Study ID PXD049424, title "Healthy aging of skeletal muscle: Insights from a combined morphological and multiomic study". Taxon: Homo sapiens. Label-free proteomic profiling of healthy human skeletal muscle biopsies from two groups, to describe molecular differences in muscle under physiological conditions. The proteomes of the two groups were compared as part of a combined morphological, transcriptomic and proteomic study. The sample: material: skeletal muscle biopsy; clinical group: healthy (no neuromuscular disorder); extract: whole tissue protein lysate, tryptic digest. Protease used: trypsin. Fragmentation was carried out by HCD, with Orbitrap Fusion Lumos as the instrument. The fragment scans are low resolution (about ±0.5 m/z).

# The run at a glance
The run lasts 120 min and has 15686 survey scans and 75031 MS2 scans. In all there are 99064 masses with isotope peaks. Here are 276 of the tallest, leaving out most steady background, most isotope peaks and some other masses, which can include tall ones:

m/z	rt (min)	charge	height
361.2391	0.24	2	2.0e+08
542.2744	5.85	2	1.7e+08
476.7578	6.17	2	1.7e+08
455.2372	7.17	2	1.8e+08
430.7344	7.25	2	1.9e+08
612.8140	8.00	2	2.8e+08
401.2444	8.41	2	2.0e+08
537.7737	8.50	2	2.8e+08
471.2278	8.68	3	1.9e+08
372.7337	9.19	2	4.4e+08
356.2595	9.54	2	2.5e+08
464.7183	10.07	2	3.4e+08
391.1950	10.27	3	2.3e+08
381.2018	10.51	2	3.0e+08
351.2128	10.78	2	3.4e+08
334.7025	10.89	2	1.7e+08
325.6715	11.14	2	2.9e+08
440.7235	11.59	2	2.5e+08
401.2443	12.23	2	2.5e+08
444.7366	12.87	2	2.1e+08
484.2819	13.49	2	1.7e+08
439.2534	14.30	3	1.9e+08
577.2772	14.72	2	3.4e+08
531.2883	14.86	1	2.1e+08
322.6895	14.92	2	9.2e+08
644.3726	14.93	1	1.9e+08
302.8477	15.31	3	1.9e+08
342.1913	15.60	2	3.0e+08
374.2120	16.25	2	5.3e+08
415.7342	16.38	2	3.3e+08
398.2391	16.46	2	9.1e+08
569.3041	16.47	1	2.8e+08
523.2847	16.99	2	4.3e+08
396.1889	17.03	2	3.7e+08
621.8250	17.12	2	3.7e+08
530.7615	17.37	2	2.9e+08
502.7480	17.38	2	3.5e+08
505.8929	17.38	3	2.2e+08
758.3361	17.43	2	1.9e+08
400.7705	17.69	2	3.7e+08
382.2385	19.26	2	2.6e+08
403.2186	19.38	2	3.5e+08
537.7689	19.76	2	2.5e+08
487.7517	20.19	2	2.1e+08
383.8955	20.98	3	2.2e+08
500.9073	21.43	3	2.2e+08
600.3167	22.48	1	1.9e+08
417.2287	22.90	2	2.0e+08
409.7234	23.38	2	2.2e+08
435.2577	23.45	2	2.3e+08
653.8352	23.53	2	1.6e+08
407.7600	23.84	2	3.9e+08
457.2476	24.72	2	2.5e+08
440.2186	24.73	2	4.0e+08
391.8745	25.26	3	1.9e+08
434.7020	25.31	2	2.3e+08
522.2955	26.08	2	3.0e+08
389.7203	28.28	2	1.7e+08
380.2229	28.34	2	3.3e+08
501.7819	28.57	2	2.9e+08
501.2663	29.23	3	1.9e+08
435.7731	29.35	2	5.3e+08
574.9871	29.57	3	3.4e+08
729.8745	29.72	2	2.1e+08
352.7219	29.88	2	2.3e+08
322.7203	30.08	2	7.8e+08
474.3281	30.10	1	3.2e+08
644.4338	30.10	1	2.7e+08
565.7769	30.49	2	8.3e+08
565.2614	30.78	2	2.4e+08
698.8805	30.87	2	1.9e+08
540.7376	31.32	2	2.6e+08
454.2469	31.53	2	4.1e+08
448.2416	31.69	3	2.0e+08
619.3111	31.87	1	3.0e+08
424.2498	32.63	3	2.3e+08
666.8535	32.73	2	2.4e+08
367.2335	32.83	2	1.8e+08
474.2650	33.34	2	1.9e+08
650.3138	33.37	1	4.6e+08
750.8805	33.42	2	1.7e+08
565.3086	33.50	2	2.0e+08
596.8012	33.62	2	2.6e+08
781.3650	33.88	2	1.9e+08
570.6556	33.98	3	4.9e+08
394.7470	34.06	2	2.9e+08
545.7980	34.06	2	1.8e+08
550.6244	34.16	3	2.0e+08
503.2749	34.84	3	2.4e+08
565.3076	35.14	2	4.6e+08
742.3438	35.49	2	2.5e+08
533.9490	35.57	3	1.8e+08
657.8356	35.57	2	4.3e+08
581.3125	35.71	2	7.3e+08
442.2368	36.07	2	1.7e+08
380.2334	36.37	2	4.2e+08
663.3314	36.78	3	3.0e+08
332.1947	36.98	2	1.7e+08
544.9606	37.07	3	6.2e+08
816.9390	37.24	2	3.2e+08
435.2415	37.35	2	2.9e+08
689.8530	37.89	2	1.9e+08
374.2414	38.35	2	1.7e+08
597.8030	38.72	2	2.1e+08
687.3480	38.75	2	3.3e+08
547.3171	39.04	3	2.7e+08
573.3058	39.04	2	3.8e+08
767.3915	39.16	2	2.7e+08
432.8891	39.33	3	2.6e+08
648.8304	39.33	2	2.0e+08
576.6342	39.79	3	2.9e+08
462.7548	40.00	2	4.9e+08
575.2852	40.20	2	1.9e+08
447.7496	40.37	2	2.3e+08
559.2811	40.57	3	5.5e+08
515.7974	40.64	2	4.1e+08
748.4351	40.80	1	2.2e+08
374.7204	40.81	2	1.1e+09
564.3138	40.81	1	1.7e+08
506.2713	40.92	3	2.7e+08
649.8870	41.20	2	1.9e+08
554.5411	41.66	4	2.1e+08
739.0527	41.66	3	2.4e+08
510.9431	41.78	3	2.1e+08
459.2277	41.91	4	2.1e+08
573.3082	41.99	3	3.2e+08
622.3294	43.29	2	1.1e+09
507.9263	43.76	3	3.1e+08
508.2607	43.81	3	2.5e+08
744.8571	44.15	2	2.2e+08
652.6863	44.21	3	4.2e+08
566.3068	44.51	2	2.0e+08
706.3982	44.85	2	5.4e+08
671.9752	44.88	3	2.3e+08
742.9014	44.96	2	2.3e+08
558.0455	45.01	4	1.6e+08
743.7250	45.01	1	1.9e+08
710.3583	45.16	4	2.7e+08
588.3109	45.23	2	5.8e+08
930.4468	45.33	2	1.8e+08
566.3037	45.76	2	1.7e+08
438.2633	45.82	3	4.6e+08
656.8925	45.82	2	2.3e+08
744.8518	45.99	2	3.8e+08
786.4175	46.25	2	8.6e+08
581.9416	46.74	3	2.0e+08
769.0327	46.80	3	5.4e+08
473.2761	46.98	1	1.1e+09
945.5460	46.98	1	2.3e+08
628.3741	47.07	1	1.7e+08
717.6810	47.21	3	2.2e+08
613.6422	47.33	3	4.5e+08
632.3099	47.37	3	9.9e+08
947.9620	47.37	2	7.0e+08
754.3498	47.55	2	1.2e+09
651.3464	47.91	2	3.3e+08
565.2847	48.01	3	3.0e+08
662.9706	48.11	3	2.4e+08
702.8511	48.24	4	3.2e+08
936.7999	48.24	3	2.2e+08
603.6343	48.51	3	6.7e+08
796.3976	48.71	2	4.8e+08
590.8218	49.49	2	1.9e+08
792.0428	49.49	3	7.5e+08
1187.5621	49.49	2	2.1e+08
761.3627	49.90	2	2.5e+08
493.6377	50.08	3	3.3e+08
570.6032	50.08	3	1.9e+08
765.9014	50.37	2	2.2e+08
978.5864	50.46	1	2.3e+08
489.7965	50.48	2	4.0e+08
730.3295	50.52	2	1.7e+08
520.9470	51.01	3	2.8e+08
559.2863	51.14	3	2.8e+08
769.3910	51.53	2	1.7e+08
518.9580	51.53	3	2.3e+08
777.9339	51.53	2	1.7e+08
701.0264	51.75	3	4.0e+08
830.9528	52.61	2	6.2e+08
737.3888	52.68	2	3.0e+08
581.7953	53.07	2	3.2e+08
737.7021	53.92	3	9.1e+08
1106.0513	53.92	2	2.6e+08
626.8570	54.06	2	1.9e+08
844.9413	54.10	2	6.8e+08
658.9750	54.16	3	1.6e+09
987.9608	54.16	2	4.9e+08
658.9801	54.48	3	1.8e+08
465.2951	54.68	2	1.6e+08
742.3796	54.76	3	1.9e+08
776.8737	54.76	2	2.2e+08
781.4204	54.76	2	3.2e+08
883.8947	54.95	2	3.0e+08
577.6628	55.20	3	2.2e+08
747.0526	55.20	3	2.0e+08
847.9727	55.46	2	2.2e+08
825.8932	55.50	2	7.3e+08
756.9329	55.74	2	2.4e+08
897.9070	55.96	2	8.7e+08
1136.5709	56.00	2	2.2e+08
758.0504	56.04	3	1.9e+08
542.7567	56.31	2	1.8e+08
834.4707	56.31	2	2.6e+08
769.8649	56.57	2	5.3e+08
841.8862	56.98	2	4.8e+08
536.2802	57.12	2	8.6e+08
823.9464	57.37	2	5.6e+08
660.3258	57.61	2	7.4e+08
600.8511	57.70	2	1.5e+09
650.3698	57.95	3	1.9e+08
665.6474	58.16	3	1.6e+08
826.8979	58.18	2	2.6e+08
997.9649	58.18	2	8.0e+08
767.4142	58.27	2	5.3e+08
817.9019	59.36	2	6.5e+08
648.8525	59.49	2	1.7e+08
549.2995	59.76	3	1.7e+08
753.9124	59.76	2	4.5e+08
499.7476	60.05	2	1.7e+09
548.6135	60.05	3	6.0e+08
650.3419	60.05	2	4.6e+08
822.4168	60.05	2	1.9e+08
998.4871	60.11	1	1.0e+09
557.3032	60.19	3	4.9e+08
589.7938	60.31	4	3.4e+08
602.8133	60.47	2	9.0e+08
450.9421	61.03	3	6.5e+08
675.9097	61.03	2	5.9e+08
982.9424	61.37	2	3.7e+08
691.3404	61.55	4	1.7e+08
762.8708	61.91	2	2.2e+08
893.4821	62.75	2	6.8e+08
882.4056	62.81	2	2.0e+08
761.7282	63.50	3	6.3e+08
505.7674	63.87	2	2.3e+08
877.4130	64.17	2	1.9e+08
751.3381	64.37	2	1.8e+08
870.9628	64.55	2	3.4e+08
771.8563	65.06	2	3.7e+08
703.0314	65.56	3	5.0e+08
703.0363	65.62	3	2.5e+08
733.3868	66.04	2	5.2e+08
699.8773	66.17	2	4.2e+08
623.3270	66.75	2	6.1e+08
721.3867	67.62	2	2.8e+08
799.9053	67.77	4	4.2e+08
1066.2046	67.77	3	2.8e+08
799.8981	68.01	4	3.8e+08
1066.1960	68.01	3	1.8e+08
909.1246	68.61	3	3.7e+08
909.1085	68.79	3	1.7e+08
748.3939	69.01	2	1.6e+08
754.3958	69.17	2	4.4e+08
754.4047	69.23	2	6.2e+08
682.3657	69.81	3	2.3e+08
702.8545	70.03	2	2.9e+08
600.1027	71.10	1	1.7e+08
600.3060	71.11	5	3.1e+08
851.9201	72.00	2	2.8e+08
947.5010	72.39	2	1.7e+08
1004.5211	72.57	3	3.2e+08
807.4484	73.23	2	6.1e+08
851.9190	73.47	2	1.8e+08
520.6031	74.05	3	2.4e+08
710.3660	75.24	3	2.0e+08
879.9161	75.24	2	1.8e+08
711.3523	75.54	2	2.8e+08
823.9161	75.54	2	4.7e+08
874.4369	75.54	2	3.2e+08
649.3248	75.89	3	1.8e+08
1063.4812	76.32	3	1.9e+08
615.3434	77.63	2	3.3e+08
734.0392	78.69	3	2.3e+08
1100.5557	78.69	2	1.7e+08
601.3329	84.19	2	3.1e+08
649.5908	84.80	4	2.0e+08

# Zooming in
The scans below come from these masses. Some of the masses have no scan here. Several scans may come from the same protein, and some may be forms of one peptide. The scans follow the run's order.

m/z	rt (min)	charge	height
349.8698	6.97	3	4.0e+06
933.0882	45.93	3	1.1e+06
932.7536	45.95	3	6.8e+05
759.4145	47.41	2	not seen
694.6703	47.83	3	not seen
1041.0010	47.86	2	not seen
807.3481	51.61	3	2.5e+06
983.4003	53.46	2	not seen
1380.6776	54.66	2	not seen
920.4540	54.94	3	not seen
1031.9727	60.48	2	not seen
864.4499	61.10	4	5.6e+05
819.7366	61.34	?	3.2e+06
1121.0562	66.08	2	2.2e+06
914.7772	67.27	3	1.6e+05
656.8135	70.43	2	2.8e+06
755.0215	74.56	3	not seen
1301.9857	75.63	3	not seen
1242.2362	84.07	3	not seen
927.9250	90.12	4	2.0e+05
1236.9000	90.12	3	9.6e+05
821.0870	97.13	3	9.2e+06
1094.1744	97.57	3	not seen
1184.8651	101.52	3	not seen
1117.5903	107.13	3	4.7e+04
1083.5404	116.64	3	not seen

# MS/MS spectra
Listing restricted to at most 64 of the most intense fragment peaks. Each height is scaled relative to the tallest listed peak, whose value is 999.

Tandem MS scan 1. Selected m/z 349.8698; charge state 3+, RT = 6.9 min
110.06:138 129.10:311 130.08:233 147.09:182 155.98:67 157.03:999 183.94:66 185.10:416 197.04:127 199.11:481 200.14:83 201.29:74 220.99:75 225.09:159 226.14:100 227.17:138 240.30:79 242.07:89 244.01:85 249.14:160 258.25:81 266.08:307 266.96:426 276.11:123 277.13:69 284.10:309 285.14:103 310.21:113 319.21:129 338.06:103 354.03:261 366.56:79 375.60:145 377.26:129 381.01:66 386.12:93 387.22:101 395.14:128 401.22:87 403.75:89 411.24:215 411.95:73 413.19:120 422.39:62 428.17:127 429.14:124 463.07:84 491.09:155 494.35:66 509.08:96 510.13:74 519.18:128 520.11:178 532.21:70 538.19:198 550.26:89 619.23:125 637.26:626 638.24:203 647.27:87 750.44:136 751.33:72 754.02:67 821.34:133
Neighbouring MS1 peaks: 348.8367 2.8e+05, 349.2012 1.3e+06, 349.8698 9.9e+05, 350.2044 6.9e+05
Peak assignments: 147.09: y1 +K; 284.10: y2 +H; 413.19: y3 +E; 550.26: y4 +H; 276.11: y4++; 637.26: y5 +S; 319.21: y5++; 750.44: y6 +L; 375.60: y6++; 821.34: y7 +A; 227.17: b2 +LL; 129.10: y1-H2O; 266.08: y2-H2O; 395.14: y3-H2O; 532.21: y4-H2O; 366.56: y6-H2O++; 199.11: a2; 411.24: b4 or y7++; 110.06: immonium H; 638.24: y5 M+1; 751.33: y6 M+1
Sequences that fit: {"LLALSHEHK": "very high"}
From: Myomesin-1 (MYOM1, P52179)

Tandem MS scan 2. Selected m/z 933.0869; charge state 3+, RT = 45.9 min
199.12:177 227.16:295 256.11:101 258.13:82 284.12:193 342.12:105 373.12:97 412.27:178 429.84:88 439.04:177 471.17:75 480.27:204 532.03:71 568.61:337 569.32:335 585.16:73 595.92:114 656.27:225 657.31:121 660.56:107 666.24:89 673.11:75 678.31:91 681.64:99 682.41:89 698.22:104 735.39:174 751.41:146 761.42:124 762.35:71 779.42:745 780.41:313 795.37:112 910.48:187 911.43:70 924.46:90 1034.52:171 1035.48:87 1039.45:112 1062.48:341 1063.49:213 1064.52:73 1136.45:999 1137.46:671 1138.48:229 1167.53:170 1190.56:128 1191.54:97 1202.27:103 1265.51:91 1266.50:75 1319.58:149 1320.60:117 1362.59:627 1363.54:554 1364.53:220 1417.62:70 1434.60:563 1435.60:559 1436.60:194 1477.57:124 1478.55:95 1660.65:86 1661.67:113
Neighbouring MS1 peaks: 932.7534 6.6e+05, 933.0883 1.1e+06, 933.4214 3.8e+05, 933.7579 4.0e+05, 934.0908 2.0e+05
Peak assignments: 666.24: y5; 795.37: y6 +E; 910.48: y7 +D; 1039.45: y8 +E; 1136.45: y9 +P; 568.61: y9++; 1265.51: y10 +E; 1362.59: y11 +P; 681.64: y11++; 1477.57: y12 +D; 480.27: b4; 678.31: b6 +PT; 779.42: b7 +T; 1062.48: b9 +PW; 532.03: b9++; 1190.56: b10 +Q; 595.92: b10++; 1319.58: b11 +E; 660.56: b11++; 1434.60: b12 +D; 1660.65: b14 +PE; 258.13: y2-H2O; 761.42: b7-H2O; 1417.62: b12-NH3; 751.41: a7; 1034.52: a9; 439.04: y3 or b8++; 780.41: b7 M+1; 911.43: y7 M+1; 1063.49: b9 M+1; 1137.46: y9 M+1; 1191.54: b10 M+1; 1266.50: y10 M+1; 1363.54: y11 M+1; 1435.60: b12 M+1; 1478.55: y12 M+1
Sequences that fit: {"RPPEPTTPWQEDPEPEDENLYEK as its M+1 isotope": "low", "RPPEPTTPWQ[Deamidated]EDPEPEDENLYEK": "very low"}
From: NADH dehydrogenase [ubiquinone] 1 beta subcomplex subunit 11, mitochondrial (NDUFB11, Q9NX14), if the peptide is right

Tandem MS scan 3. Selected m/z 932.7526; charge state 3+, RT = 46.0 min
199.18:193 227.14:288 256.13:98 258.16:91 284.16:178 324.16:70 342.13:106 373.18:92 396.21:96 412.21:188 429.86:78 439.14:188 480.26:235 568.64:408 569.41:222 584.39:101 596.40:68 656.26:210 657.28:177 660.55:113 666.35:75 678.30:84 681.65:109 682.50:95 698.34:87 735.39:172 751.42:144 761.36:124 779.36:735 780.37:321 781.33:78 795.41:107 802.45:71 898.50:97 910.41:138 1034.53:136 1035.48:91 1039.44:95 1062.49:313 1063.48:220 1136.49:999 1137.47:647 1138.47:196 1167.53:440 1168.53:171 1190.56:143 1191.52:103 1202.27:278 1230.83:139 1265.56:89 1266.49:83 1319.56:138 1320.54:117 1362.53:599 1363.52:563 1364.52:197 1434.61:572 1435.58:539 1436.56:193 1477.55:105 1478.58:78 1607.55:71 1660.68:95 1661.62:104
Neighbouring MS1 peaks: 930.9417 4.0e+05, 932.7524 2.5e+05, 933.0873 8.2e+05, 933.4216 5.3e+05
Peak assignments: 439.14: y3 +YEK; 666.35: y5 +NL; 795.41: y6 +E; 910.41: y7 +D; 1039.44: y8 +E; 1136.49: y9 +P; 568.64: y9++; 1265.56: y10 +E; 1362.53: y11 +P; 681.65: y11++; 1477.55: y12 +D; 480.26: b4; 678.30: b6 +PT; 779.36: b7 +T; 1062.49: b9 +PW; 1190.56: b10 +Q; 1319.56: b11 +E; 660.55: b11++; 1434.61: b12 +D; 1660.68: b14 +PE; 258.16: y2-H2O; 761.36: b7-H2O; 429.86: b8-H2O++; 751.42: a7; 1034.53: a9; 780.37: b7 M+1; 1063.48: b9 M+1; 1137.47: y9 M+1; 1191.52: b10 M+1; 1266.49: y10 M+1; 1363.52: y11 M+1; 1435.58: b12 M+1; 1478.58: y12 M+1; 1661.62: b14 M+1
Sequences that fit: {"RPPEPTTPWQEDPEPEDENLYEK": "high"}
From: NADH dehydrogenase [ubiquinone] 1 beta subcomplex subunit 11, mitochondrial (NDUFB11, Q9NX14)

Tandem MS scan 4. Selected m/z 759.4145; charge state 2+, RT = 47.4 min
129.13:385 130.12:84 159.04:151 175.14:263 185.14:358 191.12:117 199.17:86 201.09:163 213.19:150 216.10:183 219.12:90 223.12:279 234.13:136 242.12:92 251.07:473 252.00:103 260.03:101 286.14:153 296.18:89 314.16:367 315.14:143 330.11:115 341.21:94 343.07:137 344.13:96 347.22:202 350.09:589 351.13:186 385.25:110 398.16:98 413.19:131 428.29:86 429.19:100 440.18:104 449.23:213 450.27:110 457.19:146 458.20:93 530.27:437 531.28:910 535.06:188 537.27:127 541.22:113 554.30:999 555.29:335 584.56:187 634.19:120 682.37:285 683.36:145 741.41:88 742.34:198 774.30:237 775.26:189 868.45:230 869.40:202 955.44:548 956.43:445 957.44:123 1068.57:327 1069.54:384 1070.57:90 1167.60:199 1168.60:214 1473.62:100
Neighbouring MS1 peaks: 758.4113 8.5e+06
Peak assignments: 175.14: y1 +R; 457.19: y4 +PGQ; 554.30: y5 +P; 682.37: y6 +K; 868.45: y7 +W; 955.44: y8 +S; 1068.57: y9 +L; 535.06: y9++; 1167.60: y10 +V; 584.56: y10++; 251.07: b2 +SY; 350.09: b3 +V; 449.23: b4 +V; 531.28: b9++; 286.14: y2-NH3; 343.07: y3-NH3; 440.18: y4-NH3; 537.27: y5-NH3; 223.12: a2; 159.04: immonium W; 351.13: b3 M+1; 555.29: y5 M+1; 683.36: y6 M+1
Sequences that fit: {"SYVVLSWKPPGQR as its M+1 isotope": "moderate", "SYVVLSWKPPGQ[Deamidated]R": "very low"}
From: Myomesin-1 (MYOM1, P52179)

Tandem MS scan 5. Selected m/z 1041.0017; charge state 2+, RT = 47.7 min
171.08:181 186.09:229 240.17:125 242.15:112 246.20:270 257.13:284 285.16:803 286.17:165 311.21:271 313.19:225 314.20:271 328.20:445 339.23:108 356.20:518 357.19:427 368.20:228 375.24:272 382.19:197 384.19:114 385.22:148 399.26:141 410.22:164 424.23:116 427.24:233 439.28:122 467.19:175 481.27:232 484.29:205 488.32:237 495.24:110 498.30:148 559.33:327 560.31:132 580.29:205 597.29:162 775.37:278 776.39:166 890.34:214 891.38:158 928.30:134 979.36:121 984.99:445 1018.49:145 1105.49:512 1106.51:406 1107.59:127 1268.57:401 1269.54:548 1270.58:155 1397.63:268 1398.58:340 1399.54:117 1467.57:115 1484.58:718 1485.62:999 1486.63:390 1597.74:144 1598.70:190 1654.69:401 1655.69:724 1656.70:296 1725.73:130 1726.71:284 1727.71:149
Peak assignments: 246.20: y2 +VK; 375.24: y3 +E; 488.32: y4 +I; 559.33: y5 +A; 775.37: y7 +SE; 890.34: y8 +D; 1018.49: y9 +Q; 1105.49: y10 +S; 1268.57: y11 +Y; 1397.63: y12 +E; 1484.58: y13 +S; 1597.74: y14 +L; 1654.69: y15 +G; 1725.73: y16 +A; 171.08: b2 +AV; 285.16: b3 +N; 356.20: b4 +A; 427.24: b5 +A; 484.29: b6 +G; 597.29: b7 +L; 1467.57: y13-NH3; 339.23: b4-NH3; 410.22: b5-NH3; 467.19: b6-NH3; 580.29: b7-NH3; 257.13: a3; 328.20: a4; 399.26: a5; 560.31: y5 M+1; 776.39: y7 M+1; 1106.51: y10 M+1
Sequences that fit: {"AVNAAGLSEYSQDSEAIEVK": "very high"}
From: Myomesin-1 (MYOM1, P52179)

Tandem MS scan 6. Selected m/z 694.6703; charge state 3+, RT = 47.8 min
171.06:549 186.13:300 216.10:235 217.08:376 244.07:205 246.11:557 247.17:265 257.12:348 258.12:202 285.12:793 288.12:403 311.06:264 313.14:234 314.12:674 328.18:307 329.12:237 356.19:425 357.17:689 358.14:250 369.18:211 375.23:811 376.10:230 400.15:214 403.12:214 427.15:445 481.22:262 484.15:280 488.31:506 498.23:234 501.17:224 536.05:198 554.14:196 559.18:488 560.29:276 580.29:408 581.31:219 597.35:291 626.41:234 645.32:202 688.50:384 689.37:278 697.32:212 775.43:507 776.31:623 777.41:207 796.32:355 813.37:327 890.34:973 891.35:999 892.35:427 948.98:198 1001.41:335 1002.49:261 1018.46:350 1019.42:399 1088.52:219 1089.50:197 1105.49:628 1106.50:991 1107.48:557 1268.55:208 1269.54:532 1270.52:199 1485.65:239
Peak assignments: 246.11: y2 +VK; 375.23: y3 +E; 488.31: y4 +I; 559.18: y5 +A; 775.43: y7 +SE; 890.34: y8 +D; 1019.42: y9 +Q[Deamidated]; 1106.50: y10 +S; 554.14: y10++; 1269.54: y11 +Y; 1485.65: y13 +SE; 171.06: b2 +AV; 285.12: b3 +N; 356.19: b4 +A; 427.15: b5 +A; 484.15: b6 +G; 597.35: b7 +L; 813.37: b9 +SE; 1088.52: y10-H2O; 626.41: y11-H2O++; 580.29: b7-NH3; 796.32: b9-NH3; 645.32: b13-H2O++; 257.12: a3; 376.10: y3 M+1; 1107.48: y10 M+1; 1270.52: y11 M+1
Sequences that fit: {"AVNAAGLSEYSQ[Deamidated]DSEAIEVK": "low", "AVNAAGLSEYSQDSEAIEVK as its M+1 isotope": "low"}
From: Myomesin-1 (MYOM1, P52179), if the peptide is right

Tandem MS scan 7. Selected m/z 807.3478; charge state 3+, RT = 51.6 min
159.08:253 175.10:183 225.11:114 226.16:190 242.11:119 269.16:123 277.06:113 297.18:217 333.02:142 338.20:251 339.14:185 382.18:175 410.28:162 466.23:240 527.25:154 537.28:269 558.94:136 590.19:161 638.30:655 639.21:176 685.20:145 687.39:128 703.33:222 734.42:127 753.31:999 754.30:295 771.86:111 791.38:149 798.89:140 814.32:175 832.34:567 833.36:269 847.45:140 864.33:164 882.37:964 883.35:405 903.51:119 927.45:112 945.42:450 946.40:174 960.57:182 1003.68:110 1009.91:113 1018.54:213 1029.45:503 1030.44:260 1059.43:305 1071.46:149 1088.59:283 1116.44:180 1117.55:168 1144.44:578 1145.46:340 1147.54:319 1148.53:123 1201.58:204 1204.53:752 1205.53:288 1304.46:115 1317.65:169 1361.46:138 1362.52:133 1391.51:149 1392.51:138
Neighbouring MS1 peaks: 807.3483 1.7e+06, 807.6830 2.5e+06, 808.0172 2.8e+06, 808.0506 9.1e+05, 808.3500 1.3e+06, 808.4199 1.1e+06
Peak assignments: 175.10: y1 +R; 338.20: y2 +Y; 466.23: y3 +Q; 537.28: y4 +A; 269.16: y4++; 638.30: y5 +T; 753.31: y6 +D; 882.37: y7 +E; 1029.45: y8 +F; 1144.44: y9 +D; 1304.46: y10 +C[Carbamidomethyl]; 1361.46: y11 +G; 590.19: b5; 703.33: b6 +L; 832.34: b7 +E; 945.42: b8 +I; 1059.43: b9 +N; 1116.44: b10 +G; 558.94: b10++; 1391.51: b12 +C[Carbamidomethyl]D; 864.33: y7-H2O; 685.20: b6-H2O; 814.32: b7-H2O; 927.45: b8-H2O; 687.39: b12-H2O++; 639.21: y5 M+1; 754.30: y6 M+1; 833.36: b7 M+1; 883.35: y7 M+1; 946.40: b8 M+1; 1030.44: y8 M+1; 1145.46: y9 M+1; 1362.52: y11 M+1; 1392.51: b12 M+1
Sequences that fit: {"YGMHTLEINGC[Carbamidomethyl]DFEDTAQYR": "very high"}
From: Myomesin-1 (MYOM1, P52179)

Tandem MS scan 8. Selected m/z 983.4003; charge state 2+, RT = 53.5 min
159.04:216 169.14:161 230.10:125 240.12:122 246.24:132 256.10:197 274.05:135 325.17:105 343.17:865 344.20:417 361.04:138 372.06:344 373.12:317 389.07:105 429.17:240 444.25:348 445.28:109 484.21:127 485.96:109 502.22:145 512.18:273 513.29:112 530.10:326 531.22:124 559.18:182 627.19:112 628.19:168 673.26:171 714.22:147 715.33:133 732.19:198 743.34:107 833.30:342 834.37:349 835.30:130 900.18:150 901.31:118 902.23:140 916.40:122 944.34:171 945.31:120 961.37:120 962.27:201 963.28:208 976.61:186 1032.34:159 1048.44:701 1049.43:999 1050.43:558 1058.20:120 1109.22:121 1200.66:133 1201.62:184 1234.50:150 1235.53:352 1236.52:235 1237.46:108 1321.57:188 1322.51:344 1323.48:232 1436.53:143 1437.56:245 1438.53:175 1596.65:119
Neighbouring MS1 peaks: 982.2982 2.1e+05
Peak assignments: 246.24: y2 +VK; 343.17: y3 +P; 444.25: y4 +T; 559.18: y5 +D; 673.26: y6 +N; 833.30: y7 +C[Carbamidomethyl]; 961.37: y8 +Q; 1048.44: y9 +S; 1234.50: y10 +W; 1321.57: y11 +S; 1436.53: y12 +D; 372.06: b3 +C[Pyro-carbamidomethyl]EV; 429.17: b4 +G; 530.10: b5 +T; 732.19: b7 +DS; 325.17: y3-H2O; 944.34: y8-NH3; 512.18: b5-H2O; 627.19: b6-H2O; 714.22: b7-H2O; 900.18: b8-H2O; 502.22: a5; 159.04: immonium W; 445.28: y4 M+1; 513.29: b5-H2O M+1; 531.22: b5 M+1; 945.31: y8-NH3 M+1
Sequences that fit: {"C[Pyro-carbamidomethyl]EVGTDSWSQC[Carbamidomethyl]NDTPVK": "moderate"}
From: Myomesin-1 (MYOM1, P52179), if the peptide is right

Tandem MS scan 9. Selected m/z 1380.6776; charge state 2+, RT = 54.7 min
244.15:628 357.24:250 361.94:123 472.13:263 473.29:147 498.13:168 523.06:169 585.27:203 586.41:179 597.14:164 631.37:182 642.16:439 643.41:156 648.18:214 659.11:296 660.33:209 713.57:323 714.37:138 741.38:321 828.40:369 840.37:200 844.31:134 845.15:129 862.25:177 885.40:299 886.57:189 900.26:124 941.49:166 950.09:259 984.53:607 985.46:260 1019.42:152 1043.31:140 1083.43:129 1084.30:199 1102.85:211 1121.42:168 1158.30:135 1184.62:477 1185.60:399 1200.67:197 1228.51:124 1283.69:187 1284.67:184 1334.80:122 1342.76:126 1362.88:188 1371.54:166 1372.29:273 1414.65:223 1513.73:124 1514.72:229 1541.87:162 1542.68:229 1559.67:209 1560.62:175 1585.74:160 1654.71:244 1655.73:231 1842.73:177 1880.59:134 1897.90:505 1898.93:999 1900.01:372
Peak assignments: 244.15: y2 +PK; 357.24: y3 +I; 472.13: y4 +D; 585.27: y5 +L; 713.57: y6 +K; 828.40: y7 +D; 885.40: y8 +G; 984.53: y9 +V; 1184.62: y11 +TV; 1283.69: y12 +V; 1513.73: y14 +TE; 1897.90: y18; 361.94: b3 +C[Carbamidomethyl]SN; 862.25: b9; 659.11: b7-NH3; 844.31: b9-H2O; 1158.30: b12-NH3; 1228.51: b13-H2O; 648.18: a7; 886.57: y8 M+1; 985.46: y9 M+1; 1185.60: y11 M+1; 1284.67: y12 M+1
Sequences that fit: {"C[Carbamidomethyl]SNSAGVGEPSEATEVTVVGDKLDIPK as its M+1 isotope": "very high"}
From: Myomesin-1 (MYOM1, P52179)

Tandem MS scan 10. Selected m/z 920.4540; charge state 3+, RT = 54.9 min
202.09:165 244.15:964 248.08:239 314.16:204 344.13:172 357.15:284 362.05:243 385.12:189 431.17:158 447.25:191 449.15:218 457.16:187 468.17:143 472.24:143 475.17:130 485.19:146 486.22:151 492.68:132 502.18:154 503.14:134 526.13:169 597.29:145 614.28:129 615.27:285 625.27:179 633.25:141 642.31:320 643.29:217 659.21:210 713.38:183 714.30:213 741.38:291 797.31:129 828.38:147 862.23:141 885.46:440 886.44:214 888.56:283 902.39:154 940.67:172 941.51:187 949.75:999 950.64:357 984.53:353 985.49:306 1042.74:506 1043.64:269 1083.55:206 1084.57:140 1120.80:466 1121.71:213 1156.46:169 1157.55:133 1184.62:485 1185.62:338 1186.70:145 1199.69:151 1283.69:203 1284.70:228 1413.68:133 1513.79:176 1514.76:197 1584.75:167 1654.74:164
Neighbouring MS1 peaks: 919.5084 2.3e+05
Peak assignments: 244.15: y2 +PK; 472.24: y4 +DI; 713.38: y6 +KL; 828.38: y7 +D; 885.46: y8 +G; 984.53: y9 +V; 1083.55: y10 +V; 1184.62: y11 +T; 1283.69: y12 +V; 642.31: y12++; 1513.79: y14 +TE; 1584.75: y15 +A; 949.75: y18++ +PSE; 1042.74: y20++ +GE; 1120.80: y22++ +GV; 1156.46: y23++ +A; 1199.69: y24++ +S; 248.08: b2 +C[Carbamidomethyl]S; 362.05: b3 +N; 449.15: b4 +S; 862.23: b9; 888.56: b18++; 940.67: y18-H2O++; 344.13: b3-H2O; 431.17: b4-H2O; 502.18: b5-H2O; 659.21: b7-NH3; 357.15: y3 or y6++; 886.44: y8 M+1; 1084.57: y10 M+1; 1185.62: y11 M+1; 1514.76: y14 M+1
Sequences that fit: {"C[Carbamidomethyl]SNSAGVGEPSEATEVTVVGDKLDIPK": "very high"}
From: Myomesin-1 (MYOM1, P52179)

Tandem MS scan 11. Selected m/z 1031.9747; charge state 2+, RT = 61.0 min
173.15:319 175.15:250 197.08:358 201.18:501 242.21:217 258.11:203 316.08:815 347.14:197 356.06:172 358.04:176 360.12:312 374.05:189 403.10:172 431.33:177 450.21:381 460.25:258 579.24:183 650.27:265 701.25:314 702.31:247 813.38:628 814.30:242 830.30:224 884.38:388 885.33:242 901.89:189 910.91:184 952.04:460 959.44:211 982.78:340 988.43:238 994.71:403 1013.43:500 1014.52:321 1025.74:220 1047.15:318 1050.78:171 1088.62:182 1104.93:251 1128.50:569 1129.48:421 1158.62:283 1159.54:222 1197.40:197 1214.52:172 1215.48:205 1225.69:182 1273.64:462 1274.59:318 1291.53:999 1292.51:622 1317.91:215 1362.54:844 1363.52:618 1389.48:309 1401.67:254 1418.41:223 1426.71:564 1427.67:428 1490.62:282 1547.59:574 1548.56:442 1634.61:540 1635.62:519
Peak assignments: 175.15: y1 +R; 450.21: y3 +FQ; 579.24: y4 +E; 650.27: y5 +A; 813.38: y6 +Y; 884.38: y7 +A; 1013.43: y8 +E; 1128.50: y9 +D; 1291.53: y10 +Y; 1362.54: y11 +A; 1490.62: y12 +Q; 1547.59: y13 +G; 1634.61: y14 +S; 201.18: b2 +TV; 316.08: b3 +D; 701.25: b7; 173.15: a2; 814.30: y6 M+1; 885.33: y7 M+1; 1014.52: y8 M+1; 1129.48: y9 M+1; 1292.51: y10 M+1; 1363.52: y11 M+1; 1548.56: y13 M+1; 1635.62: y14 M+1
Sequences that fit: {"TVDLSGQAYDEAYAEFQR": "very high"}
From: Myomesin-1 (MYOM1, P52179)

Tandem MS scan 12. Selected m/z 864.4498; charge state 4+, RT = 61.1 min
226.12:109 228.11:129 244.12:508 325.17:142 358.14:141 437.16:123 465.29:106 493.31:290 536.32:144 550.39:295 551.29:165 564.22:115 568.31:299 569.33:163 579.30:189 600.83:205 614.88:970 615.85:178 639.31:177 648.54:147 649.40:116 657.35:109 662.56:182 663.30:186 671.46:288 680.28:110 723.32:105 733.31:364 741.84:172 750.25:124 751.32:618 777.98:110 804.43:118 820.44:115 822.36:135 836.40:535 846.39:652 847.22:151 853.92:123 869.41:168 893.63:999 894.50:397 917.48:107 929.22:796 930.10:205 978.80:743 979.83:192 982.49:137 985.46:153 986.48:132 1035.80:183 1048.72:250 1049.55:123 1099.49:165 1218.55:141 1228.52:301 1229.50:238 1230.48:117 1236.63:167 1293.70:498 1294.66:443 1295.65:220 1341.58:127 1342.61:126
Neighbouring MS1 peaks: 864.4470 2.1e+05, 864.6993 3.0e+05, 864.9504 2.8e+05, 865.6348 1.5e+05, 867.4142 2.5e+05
Peak assignments: 244.12: y2 +PK; 358.14: y3 +N; 648.54: y12++; 846.39: y15++ +EEH; 437.16: b3 +IWH; 822.36: b6 +HTF; 985.46: b7 +Y; 493.31: b7++; 1228.52: b9 +NE; 614.88: b9++; 1341.58: b10 +L; 671.46: b10++; 226.12: y2-H2O; 1048.72: y19-H2O++; 657.35: b5-H2O; 804.43: b6-H2O; 550.39: b8++ or y10++; 1099.49: b8 or y10; 1229.50: b9 M+1; 1342.61: b10 M+1
Sequences that fit: {"IWHHTFYNELRVAPEEHPVLLTEATLNPK": "very high"}
From: POTE ankyrin domain family member F (POTEF, A5A3E0)

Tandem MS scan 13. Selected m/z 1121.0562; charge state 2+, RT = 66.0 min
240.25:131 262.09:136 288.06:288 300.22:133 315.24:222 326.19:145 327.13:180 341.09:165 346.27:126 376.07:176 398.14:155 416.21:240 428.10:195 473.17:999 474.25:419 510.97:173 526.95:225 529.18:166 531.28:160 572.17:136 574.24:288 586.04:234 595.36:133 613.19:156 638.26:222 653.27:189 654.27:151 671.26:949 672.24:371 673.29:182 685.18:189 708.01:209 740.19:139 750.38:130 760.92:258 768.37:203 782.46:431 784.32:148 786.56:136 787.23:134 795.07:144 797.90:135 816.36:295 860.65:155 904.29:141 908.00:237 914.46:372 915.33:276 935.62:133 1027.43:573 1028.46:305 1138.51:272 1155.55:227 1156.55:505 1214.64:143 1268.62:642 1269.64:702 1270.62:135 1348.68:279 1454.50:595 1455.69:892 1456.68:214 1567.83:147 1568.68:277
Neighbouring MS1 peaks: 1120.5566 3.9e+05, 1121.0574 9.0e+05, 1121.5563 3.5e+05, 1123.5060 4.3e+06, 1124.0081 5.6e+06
Peak assignments: 262.09: y2 +DK; 376.07: y3 +N; 473.17: y4 +P; 574.24: y5 +T; 671.26: y6 +P; 914.46: y8 +NE; 1027.43: y9 +I; 1156.55: y10 +Q[Deamidated]; 1269.64: y11 +L; 1455.69: y12 +W; 1568.68: y13 +I; 416.21: b5; 673.29: b7 +EQ; 1214.64: b11; 653.27: y6-H2O; 1138.51: y10-H2O; 240.25: b3-H2O; 341.09: b4-H2O; 398.14: b5-H2O; 768.37: b8-H2O; 474.25: y4 M+1; 672.24: y6 M+1; 915.33: y8 M+1; 1028.46: y9 M+1; 1270.62: y11 M+1; 1456.68: y12 M+1
Sequences that fit: {"TGVTGEQIWLQ[Deamidated]INEPTPNDK": "high"}
From: Myomesin-1 (MYOM1, P52179)

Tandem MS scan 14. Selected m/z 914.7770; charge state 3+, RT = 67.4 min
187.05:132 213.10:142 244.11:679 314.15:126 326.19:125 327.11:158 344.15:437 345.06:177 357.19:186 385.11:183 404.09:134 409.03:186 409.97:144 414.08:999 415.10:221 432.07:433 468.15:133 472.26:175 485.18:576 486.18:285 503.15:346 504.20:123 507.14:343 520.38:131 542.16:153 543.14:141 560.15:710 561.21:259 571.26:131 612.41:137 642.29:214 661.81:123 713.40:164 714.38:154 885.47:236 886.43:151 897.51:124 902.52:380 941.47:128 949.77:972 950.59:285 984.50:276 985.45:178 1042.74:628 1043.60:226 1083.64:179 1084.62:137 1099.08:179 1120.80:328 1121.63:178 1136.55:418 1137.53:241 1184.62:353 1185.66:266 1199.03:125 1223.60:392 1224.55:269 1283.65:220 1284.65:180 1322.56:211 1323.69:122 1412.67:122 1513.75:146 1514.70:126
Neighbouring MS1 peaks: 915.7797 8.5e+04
Relative to scan 10, this peptide measures about 17.03 Da lighter. Shared peaks include that scan's y9, y10, y11, y12, y14, y18++, y20++ and y22++. Shifted by that mass: scan 10's b4 to 432.07.
Peak assignments: 244.11: y2 +PK; 357.19: y3 +I; 472.26: y4 +D; 713.40: y6 +KL; 885.47: y8 +GD; 984.50: y9 +V; 1083.64: y10 +V; 1184.62: y11 +T; 1283.65: y12 +V; 1412.67: y13 +E; 1513.75: y14 +T; 949.77: y18++; 1042.74: y20++ +GE; 1120.80: y22++ +GV; 432.07: b4; 503.15: b5 +A; 560.15: b6 +G; 327.11: b3-H2O; 414.08: b4-H2O; 485.18: b5-H2O; 542.16: b6-H2O; 404.09: a4; 415.10: b4-H2O M+1; 504.20: b5 M+1; 561.21: b6 M+1; 886.43: y8 M+1; 985.45: y9 M+1; 1084.62: y10 M+1; 1185.66: y11 M+1; 1284.65: y12 M+1; 1514.70: y14 M+1
Sequences that fit: {"C[Pyro-carbamidomethyl]SNSAGVGEPSEATEVTVVGDKLDIPK": "moderate"}
From: Myomesin-1 (MYOM1, P52179), if the peptide is right

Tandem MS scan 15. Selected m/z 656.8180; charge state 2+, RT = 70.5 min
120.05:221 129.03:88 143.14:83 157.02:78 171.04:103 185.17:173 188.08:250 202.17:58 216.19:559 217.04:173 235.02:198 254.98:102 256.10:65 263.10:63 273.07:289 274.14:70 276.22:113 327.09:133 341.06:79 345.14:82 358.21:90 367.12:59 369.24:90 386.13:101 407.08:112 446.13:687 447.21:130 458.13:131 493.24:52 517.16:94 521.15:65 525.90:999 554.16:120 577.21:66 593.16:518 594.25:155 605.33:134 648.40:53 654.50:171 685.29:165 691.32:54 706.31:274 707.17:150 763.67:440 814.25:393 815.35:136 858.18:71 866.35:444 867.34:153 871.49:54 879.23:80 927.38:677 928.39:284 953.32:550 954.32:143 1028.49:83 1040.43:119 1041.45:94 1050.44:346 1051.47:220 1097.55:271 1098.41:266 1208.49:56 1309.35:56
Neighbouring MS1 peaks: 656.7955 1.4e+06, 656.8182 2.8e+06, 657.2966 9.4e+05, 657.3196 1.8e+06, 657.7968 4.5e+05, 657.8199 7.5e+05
Peak assignments: 276.22: y2 +EK; 407.08: y3 +M; 554.16: y4 +F; 685.29: y5 +M; 814.25: y6 +E; 927.38: y7 +I; 1040.43: y8 +I; 1097.55: y9 +G; 216.19: b2 +NT; 273.07: b3 +G; 386.13: b4 +I; 129.03: y1-H2O; 369.24: b4-NH3; 188.08: a2; 358.21: a4; 120.05: immonium F; 815.35: y6 M+1; 928.39: y7 M+1; 1041.45: y8 M+1
Sequences that fit: {"NTGIIEMFMEK": "very high"}
From: Myomesin-1 (MYOM1, P52179)

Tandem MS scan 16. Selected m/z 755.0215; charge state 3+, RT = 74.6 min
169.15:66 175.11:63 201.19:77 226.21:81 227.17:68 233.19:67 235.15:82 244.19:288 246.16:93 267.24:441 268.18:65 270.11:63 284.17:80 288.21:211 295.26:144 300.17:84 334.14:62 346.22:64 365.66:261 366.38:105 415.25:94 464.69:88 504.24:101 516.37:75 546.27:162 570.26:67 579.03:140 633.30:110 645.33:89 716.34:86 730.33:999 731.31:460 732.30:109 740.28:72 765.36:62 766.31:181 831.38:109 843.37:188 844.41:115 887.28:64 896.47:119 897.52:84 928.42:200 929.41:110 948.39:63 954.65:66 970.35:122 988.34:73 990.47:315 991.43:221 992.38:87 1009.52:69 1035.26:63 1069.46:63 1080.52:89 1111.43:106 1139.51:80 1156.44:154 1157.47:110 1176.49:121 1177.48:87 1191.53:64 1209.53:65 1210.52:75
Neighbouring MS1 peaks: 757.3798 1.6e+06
Peak assignments: 175.11: y1 +R; 246.16: y2 +A; 504.24: y4 +EE; 633.30: y5 +E; 730.33: y6 +P; 365.66: y6++; 843.37: y7 +I; 990.47: y8 +F; 1176.49: y10 +SV; 740.28: b7; 887.28: b8 +F; 988.34: b9 +T; 1009.52: b18++; 970.35: b9-H2O; 1069.46: b10-H2O; 1156.44: b11-H2O; 731.31: y6 M+1; 844.41: y7 M+1; 991.43: y8 M+1; 1157.47: b11-H2O M+1; 1177.48: y10 M+1
Sequences that fit: {"YGSETSDFTVSVFIPEEEAR": "very high"}
From: Myomesin-1 (MYOM1, P52179)

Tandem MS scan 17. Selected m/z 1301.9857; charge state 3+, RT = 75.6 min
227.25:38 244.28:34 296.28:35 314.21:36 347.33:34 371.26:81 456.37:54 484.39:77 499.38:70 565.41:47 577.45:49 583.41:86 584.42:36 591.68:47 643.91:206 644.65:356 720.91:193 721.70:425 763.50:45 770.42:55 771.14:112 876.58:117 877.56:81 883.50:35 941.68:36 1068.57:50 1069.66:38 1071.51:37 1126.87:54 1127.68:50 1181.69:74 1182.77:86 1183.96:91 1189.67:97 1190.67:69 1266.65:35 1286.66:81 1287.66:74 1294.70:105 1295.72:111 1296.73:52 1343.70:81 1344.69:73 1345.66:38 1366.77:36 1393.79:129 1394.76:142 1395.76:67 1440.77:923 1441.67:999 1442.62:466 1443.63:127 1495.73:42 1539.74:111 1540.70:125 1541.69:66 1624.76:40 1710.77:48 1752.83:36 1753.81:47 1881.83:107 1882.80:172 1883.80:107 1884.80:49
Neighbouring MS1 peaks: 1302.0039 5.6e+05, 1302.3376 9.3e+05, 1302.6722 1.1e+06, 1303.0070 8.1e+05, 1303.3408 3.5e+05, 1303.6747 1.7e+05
Peak assignments: 347.33: y3 +ATR; 577.45: y5 +TE; 763.50: y7 +SV; 876.58: y8 +L; 1189.67: y11 +PTD; 1286.66: y12 +P; 643.91: y12++; 1343.70: y13 +G; 1440.77: y14 +P; 720.91: y14++; 1539.74: y15 +V; 770.42: y15++; 244.28: b2 +SR; 499.38: b5 +PSA; 883.50: b8 +PWT; 1068.57: b10 +GQ; 1181.69: b11 +I; 1294.70: b12 +I; 1393.79: b13 +V; 1752.83: b16 +TEE; 1881.83: b17 +E; 941.68: b17++; 877.56: y8 M+1; 1069.66: b10 M+1; 1190.67: y11 M+1; 1287.66: y12 M+1; 1344.69: y13 M+1; 1441.67: y14 M+1; 1540.70: y15 M+1; 1753.81: b16 M+1
Sequences that fit: {"SRPSAPWTGQIIVTEEEPSEGIVPGPPTDLSVTEATR": "high"}
From: Myomesin-1 (MYOM1, P52179)

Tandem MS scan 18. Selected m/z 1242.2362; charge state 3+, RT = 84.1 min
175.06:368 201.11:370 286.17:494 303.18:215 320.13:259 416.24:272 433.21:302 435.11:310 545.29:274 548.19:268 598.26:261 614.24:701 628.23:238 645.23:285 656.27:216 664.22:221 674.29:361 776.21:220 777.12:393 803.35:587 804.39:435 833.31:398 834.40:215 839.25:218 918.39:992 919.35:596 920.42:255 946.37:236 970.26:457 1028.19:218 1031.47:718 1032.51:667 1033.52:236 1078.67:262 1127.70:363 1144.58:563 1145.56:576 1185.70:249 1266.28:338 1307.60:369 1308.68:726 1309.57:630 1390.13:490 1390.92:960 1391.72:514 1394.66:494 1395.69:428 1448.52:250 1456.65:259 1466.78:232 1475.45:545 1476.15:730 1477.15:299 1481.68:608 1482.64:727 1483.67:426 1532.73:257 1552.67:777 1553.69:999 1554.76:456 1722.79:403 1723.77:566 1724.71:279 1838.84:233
Peak assignments: 175.06: y1 +R; 303.18: y2 +K; 416.24: y3 +L; 545.29: y4 +E; 674.29: y5 +E; 803.35: y6 +E; 918.39: y7 +D; 1031.47: y8 +I; 1144.58: y9 +L; 1307.60: y10 +Y; 1394.66: y11 +S; 1481.68: y12 +S; 1552.67: y13 +A; 1722.79: y15 +GI; 970.26: y17++ +TD; 1127.70: y20++ +VTD; 1308.68: y23++ +SC[Carbamidomethyl]D; 1390.13: y24++ +Y; 1475.45: y26++ +GI; 286.17: b3 +DLG; 433.21: b4 +M[Oxidation]; 548.19: b5 +D; 776.21: b7 +DL; 833.31: b8 +G; 946.37: b9 +I; 656.27: y5-H2O; 645.23: b6-H2O; 201.11: a2; 834.40: b8 M+1; 919.35: y7 M+1; 1395.69: y11 M+1
Sequences that fit: {"DLGM[Oxidation]DDLGIYSC[Carbamidomethyl]DVTDTDGIASSYLIDEEELKR": "high"}
From: Myomesin-1 (MYOM1, P52179)

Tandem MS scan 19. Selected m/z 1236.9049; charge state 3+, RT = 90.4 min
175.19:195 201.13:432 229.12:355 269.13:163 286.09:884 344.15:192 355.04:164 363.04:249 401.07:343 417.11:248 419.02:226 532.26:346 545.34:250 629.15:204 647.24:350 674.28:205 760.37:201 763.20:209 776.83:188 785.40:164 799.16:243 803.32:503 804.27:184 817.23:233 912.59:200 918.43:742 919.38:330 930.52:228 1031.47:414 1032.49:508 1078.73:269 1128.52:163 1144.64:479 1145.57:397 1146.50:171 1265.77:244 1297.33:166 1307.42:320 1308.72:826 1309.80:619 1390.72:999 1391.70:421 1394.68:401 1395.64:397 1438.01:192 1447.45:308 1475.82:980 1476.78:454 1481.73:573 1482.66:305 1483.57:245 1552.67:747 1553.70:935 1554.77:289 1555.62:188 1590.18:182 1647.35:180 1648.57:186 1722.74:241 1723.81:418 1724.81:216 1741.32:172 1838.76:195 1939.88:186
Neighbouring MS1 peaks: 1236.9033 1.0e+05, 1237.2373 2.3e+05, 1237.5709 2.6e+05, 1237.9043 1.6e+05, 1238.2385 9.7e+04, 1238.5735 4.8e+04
Relative to scan 18, this peptide measures about 15.99 Da lighter. Shared peaks include scan 18's y7, y8, y9, y11, y12, y13, y15 and y23++. Shifted by that mass: scan 18's b4 to 417.11, b5 to 532.26, b7 to 760.37, b8 to 817.23, b9 to 930.52.
Peak assignments: 175.19: y1 +R; 545.34: y4 +ELK; 674.28: y5 +E; 803.32: y6 +E; 918.43: y7 +D; 1031.47: y8 +I; 1144.64: y9 +L; 1394.68: y11 +SY; 1481.73: y12 +S; 1552.67: y13 +A; 776.83: y13++; 1722.74: y15 +GI; 1308.72: y23++; 229.12: b2 +DL; 286.09: b3 +G; 417.11: b4 +M; 532.26: b5 +D; 647.24: b6 +D; 760.37: b7 +L; 817.23: b8 +G; 930.52: b9 +I; 1647.35: b30++; 785.40: y6-H2O; 269.13: b3-NH3; 629.15: b6-H2O; 201.13: a2; 804.27: y6 M+1; 919.38: y7 M+1; 1145.57: y9 M+1; 1395.64: y11 M+1; 1482.66: y12 M+1
Sequences that fit: {"DLGMDDLGIYSC[Carbamidomethyl]DVTDTDGIASSYLIDEEELKR": "high"}
From: Myomesin-1 (MYOM1, P52179)

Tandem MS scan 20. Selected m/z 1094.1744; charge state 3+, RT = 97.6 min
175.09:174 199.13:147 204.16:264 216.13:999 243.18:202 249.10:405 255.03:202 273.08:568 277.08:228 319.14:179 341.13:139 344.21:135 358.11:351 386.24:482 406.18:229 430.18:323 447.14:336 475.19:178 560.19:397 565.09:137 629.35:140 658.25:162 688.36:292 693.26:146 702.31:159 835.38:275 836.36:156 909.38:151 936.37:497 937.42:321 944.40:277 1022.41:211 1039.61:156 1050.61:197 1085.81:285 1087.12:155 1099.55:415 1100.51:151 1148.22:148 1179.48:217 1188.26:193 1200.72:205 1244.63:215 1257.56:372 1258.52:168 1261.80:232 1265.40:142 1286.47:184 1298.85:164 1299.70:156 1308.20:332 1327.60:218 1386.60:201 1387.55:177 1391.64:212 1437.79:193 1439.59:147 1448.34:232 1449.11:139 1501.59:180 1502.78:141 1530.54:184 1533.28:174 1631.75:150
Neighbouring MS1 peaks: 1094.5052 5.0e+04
Compared with scan 15, the neutral mass is about 1967.88 Da heavier. Recurring here: scan 15's b2, b3 and b4.
Peak assignments: 204.16: y2 +GK; 319.14: y3 +D; 447.14: y4 +Q; 560.19: y5 +L; 688.36: y6 +Q; 835.38: y7 +F; 936.37: y8 +T; 1099.55: y9 +Y; 1257.56: y11 +GT; 629.35: y11++; 1386.60: y12 +E; 1501.59: y13 +D; 1188.26: y20++; 1261.80: y21++ +F; 1391.64: y23++ +EM; 1448.34: y24++ +I; 1533.28: y26++ +GI; 216.13: b2 +NT; 273.08: b3 +G; 386.24: b4 +I; 430.18: y4-NH3; 199.13: b2-NH3; 255.03: b3-H2O; 836.36: y7 M+1; 1100.51: y9 M+1; 1258.52: y11 M+1; 1387.55: y12 M+1; 1502.78: y13 M+1
Sequences that fit: {"NTGIIEMFMEKLQDEDEGTYTFQLQDGK": "very high"}
From: Myomesin-1 (MYOM1, P52179)

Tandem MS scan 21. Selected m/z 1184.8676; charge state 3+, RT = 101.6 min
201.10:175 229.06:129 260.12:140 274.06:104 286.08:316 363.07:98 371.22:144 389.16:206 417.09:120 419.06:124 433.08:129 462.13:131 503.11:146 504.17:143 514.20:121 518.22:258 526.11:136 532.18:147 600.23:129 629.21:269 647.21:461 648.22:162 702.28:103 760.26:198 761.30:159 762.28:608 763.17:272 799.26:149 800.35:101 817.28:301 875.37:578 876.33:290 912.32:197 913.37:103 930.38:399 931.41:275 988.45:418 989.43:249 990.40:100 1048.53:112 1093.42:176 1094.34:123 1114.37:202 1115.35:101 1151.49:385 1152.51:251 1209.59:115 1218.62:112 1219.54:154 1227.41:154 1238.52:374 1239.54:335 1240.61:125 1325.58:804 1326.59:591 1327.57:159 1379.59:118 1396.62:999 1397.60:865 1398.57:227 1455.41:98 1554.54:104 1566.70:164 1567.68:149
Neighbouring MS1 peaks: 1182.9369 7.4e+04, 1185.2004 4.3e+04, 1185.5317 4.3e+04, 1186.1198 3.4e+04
Against scan 19, this peptide measures about 156.11 Da lighter. The peaks in common include that scan's b2, b3, b4, b5, b7, b8 and b9. Shifted by that mass: scan 19's y4 to 389.16 (y3 here), y5 to 518.22 (y4 here), y7 to 762.28 (y6 here), y8 to 875.37 (y7 here), y9 to 988.45 (y8 here).
Peak assignments: 260.12: y2 +LK; 389.16: y3 +E; 518.22: y4 +E; 762.28: y6 +DE; 875.37: y7 +I; 988.45: y8 +L; 1151.49: y9 +Y; 1238.52: y10 +S; 1325.58: y11 +S; 1396.62: y12 +A; 1566.70: y14 +GI; 229.06: b2 +DL; 286.08: b3 +G; 417.09: b4 +M; 532.18: b5 +D; 760.26: b7 +DL; 817.28: b8 +G; 930.38: b9 +I; 1093.42: b10 +Y; 1455.41: b13 +SC[Carbamidomethyl]D; 1554.54: b14 +V; 1114.37: b21++; 371.22: y3-H2O; 1379.59: y12-NH3; 514.20: b5-H2O; 799.26: b8-H2O; 912.32: b9-H2O; 201.10: a2; 629.21: y5-H2O or b6-H2O; 647.21: b6 or y5; 763.17: y6 M+1; 876.33: y7 M+1; 913.37: b9-H2O M+1; 931.41: b9 M+1; 989.43: y8 M+1; 1094.34: b10 M+1; 1239.54: y10 M+1; 1326.59: y11 M+1; 1397.60: y12 M+1; 1567.68: y14 M+1
Sequences that fit: {"DLGMDDLGIYSC[Carbamidomethyl]DVTDTDGIASSYLIDEEELK": "very high"}
From: Myomesin-1 (MYOM1, P52179)

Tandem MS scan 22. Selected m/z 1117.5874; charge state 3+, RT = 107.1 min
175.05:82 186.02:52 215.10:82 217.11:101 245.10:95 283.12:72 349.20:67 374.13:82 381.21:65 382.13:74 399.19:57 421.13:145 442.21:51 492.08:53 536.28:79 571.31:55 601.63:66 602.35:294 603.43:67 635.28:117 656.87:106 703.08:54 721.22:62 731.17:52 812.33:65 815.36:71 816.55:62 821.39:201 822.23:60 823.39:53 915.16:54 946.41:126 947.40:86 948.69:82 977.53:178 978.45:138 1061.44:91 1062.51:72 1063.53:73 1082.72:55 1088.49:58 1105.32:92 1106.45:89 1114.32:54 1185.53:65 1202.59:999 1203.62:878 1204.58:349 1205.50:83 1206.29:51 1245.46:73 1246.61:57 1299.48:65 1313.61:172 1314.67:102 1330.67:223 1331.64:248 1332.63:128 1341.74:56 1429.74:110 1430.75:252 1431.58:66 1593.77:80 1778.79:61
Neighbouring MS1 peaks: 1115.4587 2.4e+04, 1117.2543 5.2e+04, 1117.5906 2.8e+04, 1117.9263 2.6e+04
Peak assignments: 175.05: y1 +R; 421.13: y3 +FV; 536.28: y4 +D; 635.28: y5 +V; 821.39: y7 +SV; 977.53: y9 +GV; 1203.62: y11 +PQ[Deamidated]; 602.35: y11++; 1331.64: y12 +Q; 1430.75: y13 +V; 1593.77: y14 +Y; 1778.79: y16 +GQ; 245.10: b2 +ML; 1061.44: b9; 1245.46: b11 +PS; 1185.53: y11-H2O; 1313.61: y12-H2O; 442.21: b4-H2O; 217.11: a2; 1330.67: a12; 946.41: b8 or y17++; 822.23: y7 M+1; 978.45: y9 M+1; 1062.51: b9 M+1; 1204.58: y11 M+1; 1246.61: b11 M+1; 1314.67: y12-H2O M+1; 1332.63: y12 M+1; 1431.58: y13 M+1
Sequences that fit: {"MLSQPYLLDPSITLGQYVQPQ[Deamidated]GVSVVDFVR": "moderate", "MLSQPYLLDPSITLGQYVQ[Deamidated]PQGVSVVDFVR": "very low"}
From: Elongation factor Ts, mitochondrial (TSFM, P43897)

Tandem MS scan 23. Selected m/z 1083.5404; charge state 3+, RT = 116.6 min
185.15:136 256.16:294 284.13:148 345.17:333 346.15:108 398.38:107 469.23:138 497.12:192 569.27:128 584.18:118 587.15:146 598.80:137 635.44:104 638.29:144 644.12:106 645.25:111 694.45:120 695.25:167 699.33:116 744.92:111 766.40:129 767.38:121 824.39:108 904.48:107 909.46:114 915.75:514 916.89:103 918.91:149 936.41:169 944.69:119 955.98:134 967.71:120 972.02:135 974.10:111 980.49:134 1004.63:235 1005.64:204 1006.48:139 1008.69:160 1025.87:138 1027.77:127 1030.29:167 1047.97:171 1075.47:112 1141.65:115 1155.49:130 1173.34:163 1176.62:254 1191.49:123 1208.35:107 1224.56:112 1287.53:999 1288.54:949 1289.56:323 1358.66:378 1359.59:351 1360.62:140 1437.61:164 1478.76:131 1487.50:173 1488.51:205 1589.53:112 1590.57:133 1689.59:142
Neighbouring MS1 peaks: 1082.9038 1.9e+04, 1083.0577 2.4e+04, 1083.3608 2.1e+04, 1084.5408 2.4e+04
Peak assignments: 345.17: y3 +GIR; 694.45: y6 +FSD; 1004.63: y8 +YF; 1287.53: y11 +PGE; 1358.66: y12 +A; 1487.50: y13 +E; 1689.59: y15 +TT; 185.15: b2 +AL; 256.16: b3 +A; 497.12: b6 +LGA; 584.18: b7 +S; 824.39: y7-NH3; 766.40: b9-H2O; 936.41: b20-H2O++; 972.02: b21-H2O++; 469.23: a6; 1288.54: y11 M+1; 1359.59: y12 M+1
Sequences that fit: {"ALALGASTVMMGSLLAATTEAPGEYFFSDGIR as its M+1 isotope": "moderate"}
From: Inosine-5'-monophosphate dehydrogenase 2 (IMPDH2, P12268), if the peptide is right

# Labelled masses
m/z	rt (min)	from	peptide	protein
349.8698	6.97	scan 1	LLALSHEHK	MYOM1
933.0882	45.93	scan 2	RPPEPTTPWQEDPEPEDENLYEK as its M+1 isotope (only a guess)	NDUFB11, if the peptide is right
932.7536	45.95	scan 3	RPPEPTTPWQEDPEPEDENLYEK	NDUFB11
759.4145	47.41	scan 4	SYVVLSWKPPGQR as its M+1 isotope (uncertain)	MYOM1
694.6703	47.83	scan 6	AVNAAGLSEYSQ[Deamidated]DSEAIEVK (only a guess)	MYOM1, if the peptide is right
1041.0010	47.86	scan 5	AVNAAGLSEYSQDSEAIEVK	MYOM1
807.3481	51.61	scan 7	YGMHTLEINGC[Carbamidomethyl]DFEDTAQYR	MYOM1
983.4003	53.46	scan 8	C[Pyro-carbamidomethyl]EVGTDSWSQC[Carbamidomethyl]NDTPVK (uncertain)	MYOM1, if the peptide is right
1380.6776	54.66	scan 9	C[Carbamidomethyl]SNSAGVGEPSEATEVTVVGDKLDIPK as its M+1 isotope	MYOM1
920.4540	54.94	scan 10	C[Carbamidomethyl]SNSAGVGEPSEATEVTVVGDKLDIPK	MYOM1
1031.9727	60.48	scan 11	TVDLSGQAYDEAYAEFQR	MYOM1
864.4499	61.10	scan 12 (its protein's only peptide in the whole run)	IWHHTFYNELRVAPEEHPVLLTEATLNPK	POTEF (rests on one peptide)
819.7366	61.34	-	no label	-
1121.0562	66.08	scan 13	TGVTGEQIWLQ[Deamidated]INEPTPNDK	MYOM1
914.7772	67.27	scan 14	C[Pyro-carbamidomethyl]SNSAGVGEPSEATEVTVVGDKLDIPK (uncertain)	MYOM1, if the peptide is right
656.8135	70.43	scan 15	NTGIIEMFMEK	MYOM1
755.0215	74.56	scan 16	YGSETSDFTVSVFIPEEEAR	MYOM1
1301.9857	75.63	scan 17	SRPSAPWTGQIIVTEEEPSEGIVPGPPTDLSVTEATR	MYOM1
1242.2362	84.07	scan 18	DLGM[Oxidation]DDLGIYSC[Carbamidomethyl]DVTDTDGIASSYLIDEEELKR	MYOM1
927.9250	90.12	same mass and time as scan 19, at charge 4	DLGMDDLGIYSC[Carbamidomethyl]DVTDTDGIASSYLIDEEELKR	MYOM1
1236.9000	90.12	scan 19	DLGMDDLGIYSC[Carbamidomethyl]DVTDTDGIASSYLIDEEELKR	MYOM1
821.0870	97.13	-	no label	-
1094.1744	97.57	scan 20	NTGIIEMFMEKLQDEDEGTYTFQLQDGK	MYOM1
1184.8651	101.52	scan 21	DLGMDDLGIYSC[Carbamidomethyl]DVTDTDGIASSYLIDEEELK	MYOM1
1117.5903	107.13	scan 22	MLSQPYLLDPSITLGQYVQPQ[Deamidated]GVSVVDFVR (site uncertain)	TSFM
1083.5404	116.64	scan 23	ALALGASTVMMGSLLAATTEAPGEYFFSDGIR as its M+1 isotope (uncertain)	IMPDH2, if the peptide is right

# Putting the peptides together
- Scans 1, 4, 5, 7, 9, 10, 11, 13, 15, 16, 17, 18, 19, 20 and 21: 13 peptides of Myomesin-1 (MYOM1, P52179). These scans cover residues 332-351, 615-664, 714-740, 813-832, 1199-1240, 1297-1324, 1507-1526, 1543-1560 and 1652-1671 of its 1685 residues. Scans 6, 8 and 14 may belong here too.